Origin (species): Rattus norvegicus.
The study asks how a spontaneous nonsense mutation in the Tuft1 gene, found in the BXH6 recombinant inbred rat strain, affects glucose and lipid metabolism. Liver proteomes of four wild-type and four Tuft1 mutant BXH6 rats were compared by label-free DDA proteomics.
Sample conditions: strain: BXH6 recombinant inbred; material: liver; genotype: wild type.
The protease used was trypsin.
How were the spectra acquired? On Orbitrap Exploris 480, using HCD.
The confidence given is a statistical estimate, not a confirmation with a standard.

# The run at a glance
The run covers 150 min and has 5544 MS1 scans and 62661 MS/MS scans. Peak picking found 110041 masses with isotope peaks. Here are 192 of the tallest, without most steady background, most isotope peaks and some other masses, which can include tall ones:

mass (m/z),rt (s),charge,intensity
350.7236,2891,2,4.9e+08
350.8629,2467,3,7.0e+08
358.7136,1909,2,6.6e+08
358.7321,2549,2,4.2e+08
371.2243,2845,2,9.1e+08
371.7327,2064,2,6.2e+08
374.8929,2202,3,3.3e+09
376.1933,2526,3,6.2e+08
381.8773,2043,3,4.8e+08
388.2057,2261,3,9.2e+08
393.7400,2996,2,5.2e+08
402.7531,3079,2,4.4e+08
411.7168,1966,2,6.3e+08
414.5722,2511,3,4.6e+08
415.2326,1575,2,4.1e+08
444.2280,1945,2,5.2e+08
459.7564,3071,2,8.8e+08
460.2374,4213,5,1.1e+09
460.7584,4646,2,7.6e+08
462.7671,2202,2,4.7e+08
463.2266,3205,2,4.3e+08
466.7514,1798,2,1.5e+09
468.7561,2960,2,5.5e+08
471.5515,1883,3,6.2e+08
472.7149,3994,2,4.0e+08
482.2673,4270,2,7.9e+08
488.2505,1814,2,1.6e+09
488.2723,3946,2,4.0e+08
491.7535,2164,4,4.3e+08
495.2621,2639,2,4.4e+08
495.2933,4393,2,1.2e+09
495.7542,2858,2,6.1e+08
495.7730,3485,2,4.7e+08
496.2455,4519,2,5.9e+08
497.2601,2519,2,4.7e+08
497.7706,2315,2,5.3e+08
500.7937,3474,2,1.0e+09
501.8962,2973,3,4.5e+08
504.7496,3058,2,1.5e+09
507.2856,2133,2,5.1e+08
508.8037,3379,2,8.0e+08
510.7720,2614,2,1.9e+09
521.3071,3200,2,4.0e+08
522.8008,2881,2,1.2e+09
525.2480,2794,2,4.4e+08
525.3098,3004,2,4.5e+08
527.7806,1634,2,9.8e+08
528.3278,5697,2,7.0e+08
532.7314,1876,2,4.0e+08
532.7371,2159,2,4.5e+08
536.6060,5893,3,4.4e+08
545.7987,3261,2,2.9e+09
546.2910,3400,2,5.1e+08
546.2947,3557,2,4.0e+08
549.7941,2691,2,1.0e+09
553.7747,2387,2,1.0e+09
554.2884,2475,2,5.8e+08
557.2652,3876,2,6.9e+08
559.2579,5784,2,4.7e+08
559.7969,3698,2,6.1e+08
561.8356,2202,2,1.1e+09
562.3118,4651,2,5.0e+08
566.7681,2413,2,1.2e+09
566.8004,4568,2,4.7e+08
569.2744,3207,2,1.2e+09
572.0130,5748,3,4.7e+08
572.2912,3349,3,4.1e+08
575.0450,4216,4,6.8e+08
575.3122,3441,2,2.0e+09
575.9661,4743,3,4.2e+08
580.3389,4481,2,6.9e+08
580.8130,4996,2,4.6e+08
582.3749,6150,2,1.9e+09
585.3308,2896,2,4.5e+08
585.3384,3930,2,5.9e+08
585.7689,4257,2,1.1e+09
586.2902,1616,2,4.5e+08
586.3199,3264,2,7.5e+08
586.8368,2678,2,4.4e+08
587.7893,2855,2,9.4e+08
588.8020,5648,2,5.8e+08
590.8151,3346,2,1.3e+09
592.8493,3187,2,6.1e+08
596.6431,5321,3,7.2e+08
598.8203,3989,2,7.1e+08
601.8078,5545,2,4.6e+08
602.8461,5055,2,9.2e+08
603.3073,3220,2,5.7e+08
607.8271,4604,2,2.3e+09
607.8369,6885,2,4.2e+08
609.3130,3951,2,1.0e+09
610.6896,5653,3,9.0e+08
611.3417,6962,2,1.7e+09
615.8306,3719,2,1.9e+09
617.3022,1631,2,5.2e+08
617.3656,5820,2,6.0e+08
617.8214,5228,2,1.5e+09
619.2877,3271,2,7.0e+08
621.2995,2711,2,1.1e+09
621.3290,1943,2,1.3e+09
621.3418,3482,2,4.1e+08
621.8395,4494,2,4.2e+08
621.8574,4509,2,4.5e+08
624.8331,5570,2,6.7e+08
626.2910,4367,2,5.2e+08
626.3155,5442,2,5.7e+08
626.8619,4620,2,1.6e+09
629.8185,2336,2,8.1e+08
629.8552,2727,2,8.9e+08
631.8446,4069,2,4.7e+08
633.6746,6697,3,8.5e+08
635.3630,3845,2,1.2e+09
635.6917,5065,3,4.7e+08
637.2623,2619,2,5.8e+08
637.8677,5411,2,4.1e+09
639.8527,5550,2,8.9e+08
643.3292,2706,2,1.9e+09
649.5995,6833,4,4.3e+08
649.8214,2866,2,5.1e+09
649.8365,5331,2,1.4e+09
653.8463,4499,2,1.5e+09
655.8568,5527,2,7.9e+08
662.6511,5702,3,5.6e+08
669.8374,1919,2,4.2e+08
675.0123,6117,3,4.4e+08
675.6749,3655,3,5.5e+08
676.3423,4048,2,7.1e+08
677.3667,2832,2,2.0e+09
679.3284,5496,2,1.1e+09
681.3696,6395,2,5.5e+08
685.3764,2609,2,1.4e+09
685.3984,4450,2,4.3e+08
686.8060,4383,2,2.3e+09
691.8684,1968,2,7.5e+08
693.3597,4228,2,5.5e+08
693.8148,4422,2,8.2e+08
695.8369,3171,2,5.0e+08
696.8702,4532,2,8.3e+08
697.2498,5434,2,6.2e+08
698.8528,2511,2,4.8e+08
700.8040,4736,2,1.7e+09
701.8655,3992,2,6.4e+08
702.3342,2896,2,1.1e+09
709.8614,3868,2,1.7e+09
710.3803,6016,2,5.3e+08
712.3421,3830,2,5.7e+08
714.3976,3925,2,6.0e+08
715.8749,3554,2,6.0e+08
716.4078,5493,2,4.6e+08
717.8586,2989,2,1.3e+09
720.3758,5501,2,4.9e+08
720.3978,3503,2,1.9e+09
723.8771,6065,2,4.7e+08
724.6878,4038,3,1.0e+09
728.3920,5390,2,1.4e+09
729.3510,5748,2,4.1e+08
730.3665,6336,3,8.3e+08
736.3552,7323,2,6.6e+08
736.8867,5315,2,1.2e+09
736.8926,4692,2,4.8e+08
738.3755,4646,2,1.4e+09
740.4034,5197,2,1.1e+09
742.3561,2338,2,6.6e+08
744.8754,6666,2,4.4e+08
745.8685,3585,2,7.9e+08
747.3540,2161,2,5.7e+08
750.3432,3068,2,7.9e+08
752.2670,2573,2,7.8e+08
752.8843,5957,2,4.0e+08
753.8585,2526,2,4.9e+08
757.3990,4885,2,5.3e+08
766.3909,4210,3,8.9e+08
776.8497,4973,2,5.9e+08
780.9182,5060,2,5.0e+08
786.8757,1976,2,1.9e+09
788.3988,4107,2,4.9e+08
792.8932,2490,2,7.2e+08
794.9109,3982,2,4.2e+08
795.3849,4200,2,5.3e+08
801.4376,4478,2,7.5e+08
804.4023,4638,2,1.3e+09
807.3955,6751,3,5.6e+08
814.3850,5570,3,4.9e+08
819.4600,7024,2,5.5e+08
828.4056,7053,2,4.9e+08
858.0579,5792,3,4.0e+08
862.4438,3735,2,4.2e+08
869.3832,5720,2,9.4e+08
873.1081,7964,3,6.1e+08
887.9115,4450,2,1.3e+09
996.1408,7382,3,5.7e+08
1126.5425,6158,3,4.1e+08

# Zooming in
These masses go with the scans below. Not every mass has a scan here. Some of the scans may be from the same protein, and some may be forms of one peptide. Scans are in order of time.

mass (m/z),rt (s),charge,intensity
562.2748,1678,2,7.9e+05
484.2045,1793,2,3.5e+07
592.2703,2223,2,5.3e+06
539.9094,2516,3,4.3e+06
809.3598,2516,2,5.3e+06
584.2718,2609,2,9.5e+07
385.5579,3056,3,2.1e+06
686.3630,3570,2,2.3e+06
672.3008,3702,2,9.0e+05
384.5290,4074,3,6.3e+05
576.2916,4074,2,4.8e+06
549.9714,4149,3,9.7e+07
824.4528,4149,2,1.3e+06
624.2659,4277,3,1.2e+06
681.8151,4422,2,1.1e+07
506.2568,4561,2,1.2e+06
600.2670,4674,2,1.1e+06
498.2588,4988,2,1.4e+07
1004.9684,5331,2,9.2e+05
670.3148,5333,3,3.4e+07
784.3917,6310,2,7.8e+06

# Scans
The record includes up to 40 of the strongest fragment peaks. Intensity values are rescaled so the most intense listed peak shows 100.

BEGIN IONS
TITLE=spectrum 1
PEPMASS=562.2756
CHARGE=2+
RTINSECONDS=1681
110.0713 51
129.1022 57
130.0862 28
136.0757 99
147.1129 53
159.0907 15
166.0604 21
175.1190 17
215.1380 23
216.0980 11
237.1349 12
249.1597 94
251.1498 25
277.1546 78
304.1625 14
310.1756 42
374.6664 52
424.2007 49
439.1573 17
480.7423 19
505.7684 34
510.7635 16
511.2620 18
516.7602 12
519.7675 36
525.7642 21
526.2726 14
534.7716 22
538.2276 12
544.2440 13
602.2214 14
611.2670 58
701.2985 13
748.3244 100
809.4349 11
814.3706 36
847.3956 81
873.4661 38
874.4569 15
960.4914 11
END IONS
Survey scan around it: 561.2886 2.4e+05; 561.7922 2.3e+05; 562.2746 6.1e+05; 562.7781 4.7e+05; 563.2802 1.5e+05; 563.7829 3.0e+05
Best match: YLVHGDEYK
Estimated confidence: 0.99
From: Ring finger protein 213 (Rnf213, A0A8I6AKP6)
Assignments:
mz,ion
110.0713,H immonium
129.1022,y1-H2O
130.0862,y1-NH3
136.0757,Y immonium
147.1129,y1
237.1349,int VH
249.1597,a2
277.1546,b2
310.1756,y2
374.6664,y6^2+
424.2007,y7^2+
439.1573,int HGDE
480.7423,y8^2+
611.2670,y5
748.3244,y6
814.3706,b7
847.3956,y7

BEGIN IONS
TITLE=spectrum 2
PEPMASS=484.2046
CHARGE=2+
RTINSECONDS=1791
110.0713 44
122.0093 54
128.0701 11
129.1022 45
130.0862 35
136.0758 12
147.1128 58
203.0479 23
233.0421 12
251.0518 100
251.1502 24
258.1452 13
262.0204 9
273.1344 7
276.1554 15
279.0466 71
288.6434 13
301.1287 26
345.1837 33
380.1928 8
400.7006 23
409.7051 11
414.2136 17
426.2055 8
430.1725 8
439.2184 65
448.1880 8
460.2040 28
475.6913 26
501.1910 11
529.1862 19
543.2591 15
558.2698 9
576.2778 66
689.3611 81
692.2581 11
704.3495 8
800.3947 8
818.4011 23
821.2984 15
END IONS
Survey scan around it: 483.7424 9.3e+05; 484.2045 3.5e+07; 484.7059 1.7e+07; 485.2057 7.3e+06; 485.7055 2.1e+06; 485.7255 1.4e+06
Best match: C[Methylthio]ELHYEK
Estimated confidence: 0.99
From: Haptoglobin (Hp, P06866)
Assignments:
mz,ion
110.0713,H immonium
122.0093,a1
129.1022,y1-H2O
130.0862,y1-NH3
136.0758,Y immonium
147.1128,y1
251.0518,a2
251.1502,int LH
258.1452,y2-H2O
273.1344,int HY-CO
276.1554,y2
279.0466,b2
288.6434,y4^2+
301.1287,int HY
345.1837,y5^2+
380.1928,int ELH
400.7006,y6-H2O^2+
409.7051,y6^2+
414.2136,int LHY
430.1725,int HYE
439.2184,y3
475.6913,precursor-NH3^2+
501.1910,a4
529.1862,b4
543.2591,int ELHY
558.2698,y4-H2O
576.2778,y4
689.3611,y5
692.2581,b5
800.3947,y6-H2O
818.4011,y6
821.2984,b6

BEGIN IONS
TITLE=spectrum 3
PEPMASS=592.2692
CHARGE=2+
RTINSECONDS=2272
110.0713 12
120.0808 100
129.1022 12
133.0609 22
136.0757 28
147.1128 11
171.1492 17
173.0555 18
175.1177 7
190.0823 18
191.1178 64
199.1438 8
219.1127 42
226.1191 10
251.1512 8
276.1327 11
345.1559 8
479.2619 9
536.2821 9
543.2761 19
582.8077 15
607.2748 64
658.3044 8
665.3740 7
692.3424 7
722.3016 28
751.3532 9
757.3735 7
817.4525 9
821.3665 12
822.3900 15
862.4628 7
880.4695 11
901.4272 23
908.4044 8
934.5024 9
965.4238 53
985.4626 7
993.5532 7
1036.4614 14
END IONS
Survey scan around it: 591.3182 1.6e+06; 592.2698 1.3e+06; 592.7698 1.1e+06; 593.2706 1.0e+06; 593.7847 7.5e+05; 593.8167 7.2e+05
Best match: FAGSVDPTM[Oxidation]DK
Estimated confidence: 0.99
From: Argininosuccinate lyase (Asl, P20673)
Assignments:
mz,ion
120.0808,F immonium
129.1022,y1-H2O
147.1128,y1
191.1178,a2
219.1127,b2
276.1327,b3
345.1559,b4-H2O
543.2761,y5-CH4SO
607.2748,y5
658.3044,y6-CH4SO
722.3016,y6
757.3735,y7-CH4SO
821.3665,y7
901.4272,y9-CH4SO
908.4044,y8
965.4238,y9
1036.4614,y10

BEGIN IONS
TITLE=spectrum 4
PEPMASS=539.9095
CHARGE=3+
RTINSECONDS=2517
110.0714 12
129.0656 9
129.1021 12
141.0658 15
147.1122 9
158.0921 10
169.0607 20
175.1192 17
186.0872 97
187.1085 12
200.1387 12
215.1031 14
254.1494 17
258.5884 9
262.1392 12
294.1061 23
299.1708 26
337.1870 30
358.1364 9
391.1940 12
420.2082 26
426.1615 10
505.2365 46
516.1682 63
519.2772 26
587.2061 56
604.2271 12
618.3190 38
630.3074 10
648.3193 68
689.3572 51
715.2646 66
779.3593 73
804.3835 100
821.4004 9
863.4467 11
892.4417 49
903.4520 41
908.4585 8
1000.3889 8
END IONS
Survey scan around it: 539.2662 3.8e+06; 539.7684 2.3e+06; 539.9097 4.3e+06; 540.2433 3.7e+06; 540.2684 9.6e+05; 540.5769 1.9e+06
Best match: HGTC[Methylthio]AAQVDALNSER
Estimated confidence: 0.99
From: Rnaset2 protein (Rnaset2, B5DF79)
Assignments:
mz,ion
110.0714,H immonium
158.0921,y1-NH3
175.1192,y1
187.1085,int VD-CO
215.1031,int VD
258.5884,b5^2+
294.1061,b6^2+
299.1708,int AQV
358.1364,b7^2+
391.1940,y3
505.2365,y4
516.1682,b5
587.2061,b6
618.3190,y5
689.3572,y6
715.2646,b7
804.3835,y7
903.4520,y8
1000.3889,b10

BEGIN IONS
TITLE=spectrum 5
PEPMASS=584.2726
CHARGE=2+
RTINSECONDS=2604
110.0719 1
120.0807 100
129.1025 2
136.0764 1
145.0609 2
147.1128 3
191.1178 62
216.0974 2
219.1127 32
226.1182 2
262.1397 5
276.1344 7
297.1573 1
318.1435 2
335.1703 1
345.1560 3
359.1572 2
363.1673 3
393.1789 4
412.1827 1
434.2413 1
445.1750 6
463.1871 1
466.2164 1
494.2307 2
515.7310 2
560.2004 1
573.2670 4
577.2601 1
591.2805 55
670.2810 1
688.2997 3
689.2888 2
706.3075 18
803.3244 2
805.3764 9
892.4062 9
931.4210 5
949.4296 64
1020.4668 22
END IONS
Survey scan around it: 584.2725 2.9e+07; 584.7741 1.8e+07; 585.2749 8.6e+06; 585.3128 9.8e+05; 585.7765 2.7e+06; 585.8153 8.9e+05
Relative to scan 3, the neutral mass is about 15.99 Da lighter. The peaks in common include scan 3's b2, b3 and y1. Shifted by that mass: that scan's y5 to 591.2805, y6 to 706.3075, y7 to 805.3764, y8 to 892.4062, y9 to 949.4296.
Best match: FAGSVDPTMDK
Estimated confidence: 0.99
From: Argininosuccinate lyase (Asl, P20673)
Assignments:
mz,ion
120.0807,F immonium
129.1025,y1-H2O
145.0609,int GS
147.1128,y1
191.1178,a2
216.0974,int AGS
219.1127,b2
262.1397,y2
276.1344,b3
335.1703,a4
345.1560,b4-H2O
359.1572,int GSVD
363.1673,b4
393.1789,y3
445.1750,int DPTM
466.2164,y9-H2O^2+
494.2307,y4
573.2670,y5-H2O
577.2601,b6
591.2805,y5
688.2997,y6-H2O
706.3075,y6
805.3764,y7
892.4062,y8
931.4210,y9-H2O
949.4296,y9
1020.4668,y10

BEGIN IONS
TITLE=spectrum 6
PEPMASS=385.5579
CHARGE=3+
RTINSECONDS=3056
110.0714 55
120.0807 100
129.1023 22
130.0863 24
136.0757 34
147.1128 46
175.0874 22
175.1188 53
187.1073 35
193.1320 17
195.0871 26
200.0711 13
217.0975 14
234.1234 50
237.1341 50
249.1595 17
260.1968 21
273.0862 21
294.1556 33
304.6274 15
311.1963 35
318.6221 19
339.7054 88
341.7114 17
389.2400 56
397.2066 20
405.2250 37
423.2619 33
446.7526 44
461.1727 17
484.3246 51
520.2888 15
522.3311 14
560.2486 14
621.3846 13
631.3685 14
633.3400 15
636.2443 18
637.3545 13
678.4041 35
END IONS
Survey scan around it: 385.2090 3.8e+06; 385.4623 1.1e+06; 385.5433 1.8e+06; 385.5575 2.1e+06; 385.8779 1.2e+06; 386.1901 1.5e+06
Best match: VHPALDVYIK
Estimated confidence: 0.99
From: Testis expressed 264 (Tex264, A6I2V0)
Assignments:
mz,ion
110.0714,H immonium
129.1023,y1-H2O
130.0863,y1-NH3
136.0757,Y immonium
147.1128,y1
237.1341,b2
260.1968,y2
397.2066,int PALD
405.2250,b4
423.2619,y3
522.3311,y4
633.3400,b6
637.3545,y5

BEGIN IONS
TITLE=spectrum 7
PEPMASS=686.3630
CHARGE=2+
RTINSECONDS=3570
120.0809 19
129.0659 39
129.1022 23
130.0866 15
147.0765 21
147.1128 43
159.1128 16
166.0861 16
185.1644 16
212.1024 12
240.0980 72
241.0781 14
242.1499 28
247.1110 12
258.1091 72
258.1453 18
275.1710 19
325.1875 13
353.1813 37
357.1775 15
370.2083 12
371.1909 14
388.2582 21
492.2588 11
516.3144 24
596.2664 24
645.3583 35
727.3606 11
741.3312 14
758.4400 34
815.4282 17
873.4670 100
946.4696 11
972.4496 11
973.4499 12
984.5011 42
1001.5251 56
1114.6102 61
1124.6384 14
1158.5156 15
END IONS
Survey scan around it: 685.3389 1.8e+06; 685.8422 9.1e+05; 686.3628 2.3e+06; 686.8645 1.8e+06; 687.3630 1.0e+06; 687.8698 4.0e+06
Best match: EQLQDLEQLQK
Estimated confidence: 0.99
From: Nuclear mitotic apparatus protein 1 (Numa1, F1LW91)
Assignments:
mz,ion
129.1022,y1-H2O
130.0866,y1-NH3
147.1128,y1
240.0980,b2-H2O
242.1499,int QL
258.1091,b2
258.1453,y2-NH3
275.1710,y2
353.1813,b3-H2O
357.1775,int LQD
370.2083,int QLQ
371.1909,b3
388.2582,y3
492.2588,y8-H2O^2+
516.3144,y4
596.2664,b5-H2O
645.3583,y5
727.3606,b6
758.4400,y6
873.4670,y7
984.5011,y8-NH3
1001.5251,y8
1114.6102,y9

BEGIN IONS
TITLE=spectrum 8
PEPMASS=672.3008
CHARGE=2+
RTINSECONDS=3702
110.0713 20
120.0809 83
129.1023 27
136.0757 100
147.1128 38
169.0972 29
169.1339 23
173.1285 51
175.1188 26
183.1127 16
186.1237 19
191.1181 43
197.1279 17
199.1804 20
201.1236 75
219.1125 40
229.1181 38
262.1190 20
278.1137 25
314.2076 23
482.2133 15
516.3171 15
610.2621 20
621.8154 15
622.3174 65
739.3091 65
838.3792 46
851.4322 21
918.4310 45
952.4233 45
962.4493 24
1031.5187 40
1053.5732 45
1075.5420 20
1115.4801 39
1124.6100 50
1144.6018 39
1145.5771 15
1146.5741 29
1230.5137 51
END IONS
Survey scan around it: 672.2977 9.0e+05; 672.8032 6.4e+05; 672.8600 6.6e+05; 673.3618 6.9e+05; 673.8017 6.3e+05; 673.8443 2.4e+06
Best match: IDYNVEQSC[Methylthio]VK
Estimated confidence: 0.99
From: Syntaxin 16 (Stx16, D3Z9R7)
Assignments:
mz,ion
129.1023,y1-H2O
136.0757,Y immonium
147.1128,y1
201.1236,a2
229.1181,b2
482.2133,y4
610.2621,y5
739.3091,y6
838.3792,y7
952.4233,y8
1115.4801,y9
1230.5137,y10
Apparently also in the isolation window: TVIIEQSWGSPK, 2+, precursor 672.86. Ions: b3 314.2076, y8 918.4310, y9 1031.5187, y10 1144.6018

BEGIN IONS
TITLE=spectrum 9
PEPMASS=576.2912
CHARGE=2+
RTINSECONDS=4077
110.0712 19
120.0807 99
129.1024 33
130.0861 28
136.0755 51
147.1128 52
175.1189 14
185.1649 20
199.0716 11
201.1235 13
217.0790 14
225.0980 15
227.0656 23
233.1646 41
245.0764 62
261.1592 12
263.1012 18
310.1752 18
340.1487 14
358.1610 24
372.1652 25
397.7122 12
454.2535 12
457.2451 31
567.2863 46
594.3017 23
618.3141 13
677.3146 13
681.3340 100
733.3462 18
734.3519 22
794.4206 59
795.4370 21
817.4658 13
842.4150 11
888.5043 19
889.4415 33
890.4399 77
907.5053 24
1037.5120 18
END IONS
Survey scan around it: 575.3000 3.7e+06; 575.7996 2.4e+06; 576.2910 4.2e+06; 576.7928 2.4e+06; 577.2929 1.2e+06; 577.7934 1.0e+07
Best match: EDLLSHFYK
Estimated confidence: 0.99
From: Lysophosphatidylglycerol acyltransferase 1 (Lpgat1, A0ABK0LHI9)
Assignments:
mz,ion
110.0712,H immonium
120.0807,F immonium
129.1024,y1-H2O
130.0861,y1-NH3
136.0755,Y immonium
147.1128,y1
201.1235,int LS
217.0790,a2
225.0980,int SH
227.0656,b2-H2O
245.0764,b2
310.1752,y2
340.1487,b3-H2O
358.1610,b3
372.1652,int SHF
397.7122,y6^2+
454.2535,y7^2+
457.2451,y3
567.2863,precursor-H2O^2+
594.3017,y4
681.3340,y5
794.4206,y6
842.4150,b7
907.5053,y7

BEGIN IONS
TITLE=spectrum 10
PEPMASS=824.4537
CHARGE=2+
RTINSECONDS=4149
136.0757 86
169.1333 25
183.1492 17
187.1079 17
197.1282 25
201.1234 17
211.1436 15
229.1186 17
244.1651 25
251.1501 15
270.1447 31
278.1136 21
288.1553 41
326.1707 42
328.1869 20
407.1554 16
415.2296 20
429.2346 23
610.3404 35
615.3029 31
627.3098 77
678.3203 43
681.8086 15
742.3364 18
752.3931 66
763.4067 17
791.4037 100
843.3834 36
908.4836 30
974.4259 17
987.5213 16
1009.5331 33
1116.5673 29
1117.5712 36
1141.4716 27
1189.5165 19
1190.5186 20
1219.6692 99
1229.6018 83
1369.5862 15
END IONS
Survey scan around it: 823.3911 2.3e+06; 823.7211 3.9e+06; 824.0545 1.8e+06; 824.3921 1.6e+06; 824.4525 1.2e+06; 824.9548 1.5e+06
Best match: LDVTPLTGVPEEHIK
Estimated confidence: 0.90
From: NADH dehydrogenase [ubiquinone] iron-sulfur protein 4, mitochondrial (Ndufs4, Q5XIF3)
Assignments:
mz,ion
201.1234,a2
229.1186,b2
326.1707,int VPE
328.1869,b3
429.2346,b4
610.3404,y11^2+
752.3931,y6
908.4836,y8
1009.5331,y9
1219.6692,y11

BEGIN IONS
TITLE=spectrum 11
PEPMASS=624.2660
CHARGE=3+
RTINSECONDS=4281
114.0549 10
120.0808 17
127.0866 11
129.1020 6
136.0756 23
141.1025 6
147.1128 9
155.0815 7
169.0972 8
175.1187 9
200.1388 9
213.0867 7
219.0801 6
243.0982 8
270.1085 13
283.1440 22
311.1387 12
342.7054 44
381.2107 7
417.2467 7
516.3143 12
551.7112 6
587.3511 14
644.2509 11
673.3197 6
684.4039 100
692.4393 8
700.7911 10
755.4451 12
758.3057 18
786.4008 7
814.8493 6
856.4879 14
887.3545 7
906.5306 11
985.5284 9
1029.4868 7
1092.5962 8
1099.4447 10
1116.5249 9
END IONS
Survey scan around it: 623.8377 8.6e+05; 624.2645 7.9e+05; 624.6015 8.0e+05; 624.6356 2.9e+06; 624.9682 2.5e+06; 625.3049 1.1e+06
Best match: [Acetyl]-AELDIGQHC[Methylthio]QVQHC[Methylthio]R
Estimated confidence: 0.90
From: AN1-type zinc finger protein 1 (Zfand1, A6IH39)
Assignments:
mz,ion
114.0549,b1
175.1187,y1
243.0982,b2
551.7112,y8^2+
644.2509,y10^2+
700.7911,y11^2+
758.3057,y12^2+
814.8493,y13^2+
Apparently also in the isolation window: YFAGTM[Oxidation]AEETAPAVLER, 3+, precursor 624.63. Ions: b2 311.1387, y3 417.2467, y4 516.3143, y5 587.3511, y6 684.4039, y7 755.4451, y8 856.4879, b8 887.3545, y9 985.5284

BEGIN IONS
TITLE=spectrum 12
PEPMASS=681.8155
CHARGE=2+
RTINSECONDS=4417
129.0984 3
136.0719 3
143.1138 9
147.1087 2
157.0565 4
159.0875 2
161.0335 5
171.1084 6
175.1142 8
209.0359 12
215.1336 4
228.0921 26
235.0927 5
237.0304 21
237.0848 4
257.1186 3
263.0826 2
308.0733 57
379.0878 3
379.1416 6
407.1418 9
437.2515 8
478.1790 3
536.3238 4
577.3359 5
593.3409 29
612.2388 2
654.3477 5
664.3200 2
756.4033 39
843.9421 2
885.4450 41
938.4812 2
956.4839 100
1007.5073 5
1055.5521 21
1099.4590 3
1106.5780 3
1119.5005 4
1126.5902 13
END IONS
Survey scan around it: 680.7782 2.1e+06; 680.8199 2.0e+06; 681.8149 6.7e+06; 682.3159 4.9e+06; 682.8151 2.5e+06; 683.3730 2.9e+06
Best match: SC[Methylthio]AVAEYGVYVR
Estimated confidence: 0.99
From: Haptoglobin (Hp, P06866)
Assignments:
mz,ion
308.0733,b3
407.1418,b4
437.2515,y3
478.1790,b5
536.3238,y4
593.3409,y5
756.4033,y6
885.4450,y7
938.4812,y8-H2O
956.4839,y8
1055.5521,y9
1126.5902,y10

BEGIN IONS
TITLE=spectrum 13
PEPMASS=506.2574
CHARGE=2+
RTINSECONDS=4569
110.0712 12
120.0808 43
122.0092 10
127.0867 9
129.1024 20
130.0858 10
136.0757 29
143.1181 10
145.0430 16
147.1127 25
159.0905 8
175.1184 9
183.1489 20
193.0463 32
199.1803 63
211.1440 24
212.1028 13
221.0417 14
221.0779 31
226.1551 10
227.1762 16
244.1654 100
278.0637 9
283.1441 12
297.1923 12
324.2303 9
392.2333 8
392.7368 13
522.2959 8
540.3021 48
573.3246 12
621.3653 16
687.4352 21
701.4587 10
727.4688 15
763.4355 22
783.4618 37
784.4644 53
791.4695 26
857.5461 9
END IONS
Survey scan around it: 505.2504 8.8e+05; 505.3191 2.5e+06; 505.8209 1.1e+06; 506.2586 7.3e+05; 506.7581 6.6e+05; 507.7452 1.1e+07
Best match: C[Methylthio]AGLLM[Oxidation]TLK
Estimated confidence: 0.99
From: Argininosuccinate lyase (Asl, P20673)
Assignments:
mz,ion
122.0092,a1
129.1024,y1-H2O
130.0858,y1-NH3
147.1127,y1
193.0463,a2
221.0417,b2
278.0637,b3
621.3653,y5
727.4688,y7-CH4SO
791.4695,y7

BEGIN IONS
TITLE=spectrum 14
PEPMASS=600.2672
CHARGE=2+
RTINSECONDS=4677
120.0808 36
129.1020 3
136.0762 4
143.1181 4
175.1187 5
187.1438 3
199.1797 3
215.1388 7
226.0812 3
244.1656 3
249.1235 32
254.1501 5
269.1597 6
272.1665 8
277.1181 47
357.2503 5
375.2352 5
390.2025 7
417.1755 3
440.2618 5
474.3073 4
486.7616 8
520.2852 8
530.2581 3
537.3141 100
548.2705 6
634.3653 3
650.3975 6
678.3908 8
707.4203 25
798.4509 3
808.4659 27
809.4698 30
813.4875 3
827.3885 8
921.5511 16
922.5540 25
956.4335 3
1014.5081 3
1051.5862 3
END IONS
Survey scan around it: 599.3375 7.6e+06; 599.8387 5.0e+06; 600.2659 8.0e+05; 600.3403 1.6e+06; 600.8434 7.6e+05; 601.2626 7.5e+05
Best match: ENEC[Methylthio]GFVSLR
Estimated confidence: 0.90
From: Ring finger protein 213 (Rnf213, A0A8I6AKP6)
Assignments:
mz,ion
120.0808,F immonium
175.1187,y1
226.0812,b2-H2O
375.2352,y3
474.3073,y4
678.3908,y6
827.3885,y7
956.4335,y8

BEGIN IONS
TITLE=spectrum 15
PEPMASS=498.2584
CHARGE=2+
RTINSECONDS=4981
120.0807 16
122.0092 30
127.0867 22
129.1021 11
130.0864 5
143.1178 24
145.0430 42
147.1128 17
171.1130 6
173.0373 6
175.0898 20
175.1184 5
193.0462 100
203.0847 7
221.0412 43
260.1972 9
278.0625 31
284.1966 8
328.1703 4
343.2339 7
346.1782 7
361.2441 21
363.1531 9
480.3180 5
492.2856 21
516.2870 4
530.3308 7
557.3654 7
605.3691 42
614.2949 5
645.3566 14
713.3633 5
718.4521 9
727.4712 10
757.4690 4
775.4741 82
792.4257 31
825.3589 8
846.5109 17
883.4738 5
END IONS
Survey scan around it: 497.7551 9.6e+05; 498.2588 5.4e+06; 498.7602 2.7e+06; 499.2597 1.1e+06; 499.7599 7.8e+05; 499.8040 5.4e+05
Relative to scan 13, this peptide measures about 16.00 Da lighter. Shared peaks include that scan's b2, b3 and y1. Moved by the same mass: scan 13's y5 to 605.3691, y7 to 775.4741.
Best match: C[Methylthio]AGLLMTLK
Estimated confidence: 0.99
From: Argininosuccinate lyase (Asl, P20673)
Assignments:
mz,ion
122.0092,a1
129.1021,y1-H2O
130.0864,y1-NH3
143.1178,int GL-CO
147.1128,y1
171.1130,int GL
193.0462,a2
221.0412,b2
260.1972,y2
278.0625,b3
284.1966,int GLL
328.1703,int LMT-H2O
343.2339,y3-H2O
346.1782,int LMT
361.2441,y3
492.2856,y4
605.3691,y5
718.4521,y6
757.4690,y7-H2O
775.4741,y7
846.5109,y8

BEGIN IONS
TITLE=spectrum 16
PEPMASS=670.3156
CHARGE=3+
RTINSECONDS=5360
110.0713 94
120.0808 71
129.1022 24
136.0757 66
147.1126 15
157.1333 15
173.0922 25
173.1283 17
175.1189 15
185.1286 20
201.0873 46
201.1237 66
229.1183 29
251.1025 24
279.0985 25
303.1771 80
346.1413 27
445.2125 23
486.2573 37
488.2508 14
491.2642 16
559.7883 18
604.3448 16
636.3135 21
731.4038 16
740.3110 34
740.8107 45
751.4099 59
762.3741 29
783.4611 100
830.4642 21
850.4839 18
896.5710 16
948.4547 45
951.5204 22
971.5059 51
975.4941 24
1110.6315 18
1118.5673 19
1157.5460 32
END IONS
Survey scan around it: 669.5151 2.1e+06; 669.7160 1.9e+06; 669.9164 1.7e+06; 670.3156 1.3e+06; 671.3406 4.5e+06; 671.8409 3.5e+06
Best match: AEAEC[Methylthio]EVLFPGYTHLQR
Estimated confidence: 0.90
From: Argininosuccinate lyase (Asl, P20673)
Assignments:
mz,ion
110.0713,H immonium
120.0808,F immonium
136.0757,Y immonium
173.0922,a2
175.1189,y1
201.0873,b2
303.1771,y2
486.2573,y8^2+
559.7883,y9^2+
971.5059,y8
1118.5673,y9

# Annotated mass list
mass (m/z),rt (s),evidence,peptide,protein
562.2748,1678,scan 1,YLVHGDEYK,Rnf213
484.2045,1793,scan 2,C[Methylthio]ELHYEK,Hp
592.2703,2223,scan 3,FAGSVDPTM[Oxidation]DK,Asl
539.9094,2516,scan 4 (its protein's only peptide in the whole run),HGTC[Methylthio]AAQVDALNSER,Rnaset2 (rests on one peptide)
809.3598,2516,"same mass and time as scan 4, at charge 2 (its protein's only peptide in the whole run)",HGTC[Methylthio]AAQVDALNSER,Rnaset2 (rests on one peptide)
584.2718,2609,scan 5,FAGSVDPTMDK,Asl
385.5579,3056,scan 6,VHPALDVYIK,Tex264
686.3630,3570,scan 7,EQLQDLEQLQK,Numa1
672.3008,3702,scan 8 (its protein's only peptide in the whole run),IDYNVEQSC[Methylthio]VK,Stx16 (rests on one peptide)
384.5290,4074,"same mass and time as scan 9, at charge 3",EDLLSHFYK,Lpgat1
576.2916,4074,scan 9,EDLLSHFYK,Lpgat1
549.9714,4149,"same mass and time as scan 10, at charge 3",LDVTPLTGVPEEHIK,Ndufs4
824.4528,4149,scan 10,LDVTPLTGVPEEHIK,Ndufs4
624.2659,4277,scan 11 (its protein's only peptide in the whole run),[Acetyl]-AELDIGQHC[Methylthio]QVQHC[Methylthio]R,Zfand1 (rests on one peptide)
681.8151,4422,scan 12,SC[Methylthio]AVAEYGVYVR,Hp
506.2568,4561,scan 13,C[Methylthio]AGLLM[Oxidation]TLK,Asl
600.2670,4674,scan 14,ENEC[Methylthio]GFVSLR,Rnf213
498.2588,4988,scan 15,C[Methylthio]AGLLMTLK,Asl
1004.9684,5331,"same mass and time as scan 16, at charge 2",AEAEC[Methylthio]EVLFPGYTHLQR,Asl
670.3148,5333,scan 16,AEAEC[Methylthio]EVLFPGYTHLQR,Asl
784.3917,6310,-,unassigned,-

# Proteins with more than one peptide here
- Scans 1 and 14: 2 peptides of Ring finger protein 213 (Rnf213, A0A8I6AKP6). These scans cover residues 2601-2610 and 4283-4291 of its 5158 residues.
- Scans 2 and 12: 2 peptides of Haptoglobin (Hp, P06866). These scans cover residues 250-256 and 321-332 of its 347 residues.
- Scans 3, 5, 13, 15 and 16: 3 peptides of Argininosuccinate lyase (Asl, P20673). These scans cover residues 13-23, 147-163 and 307-315 of its 461 residues.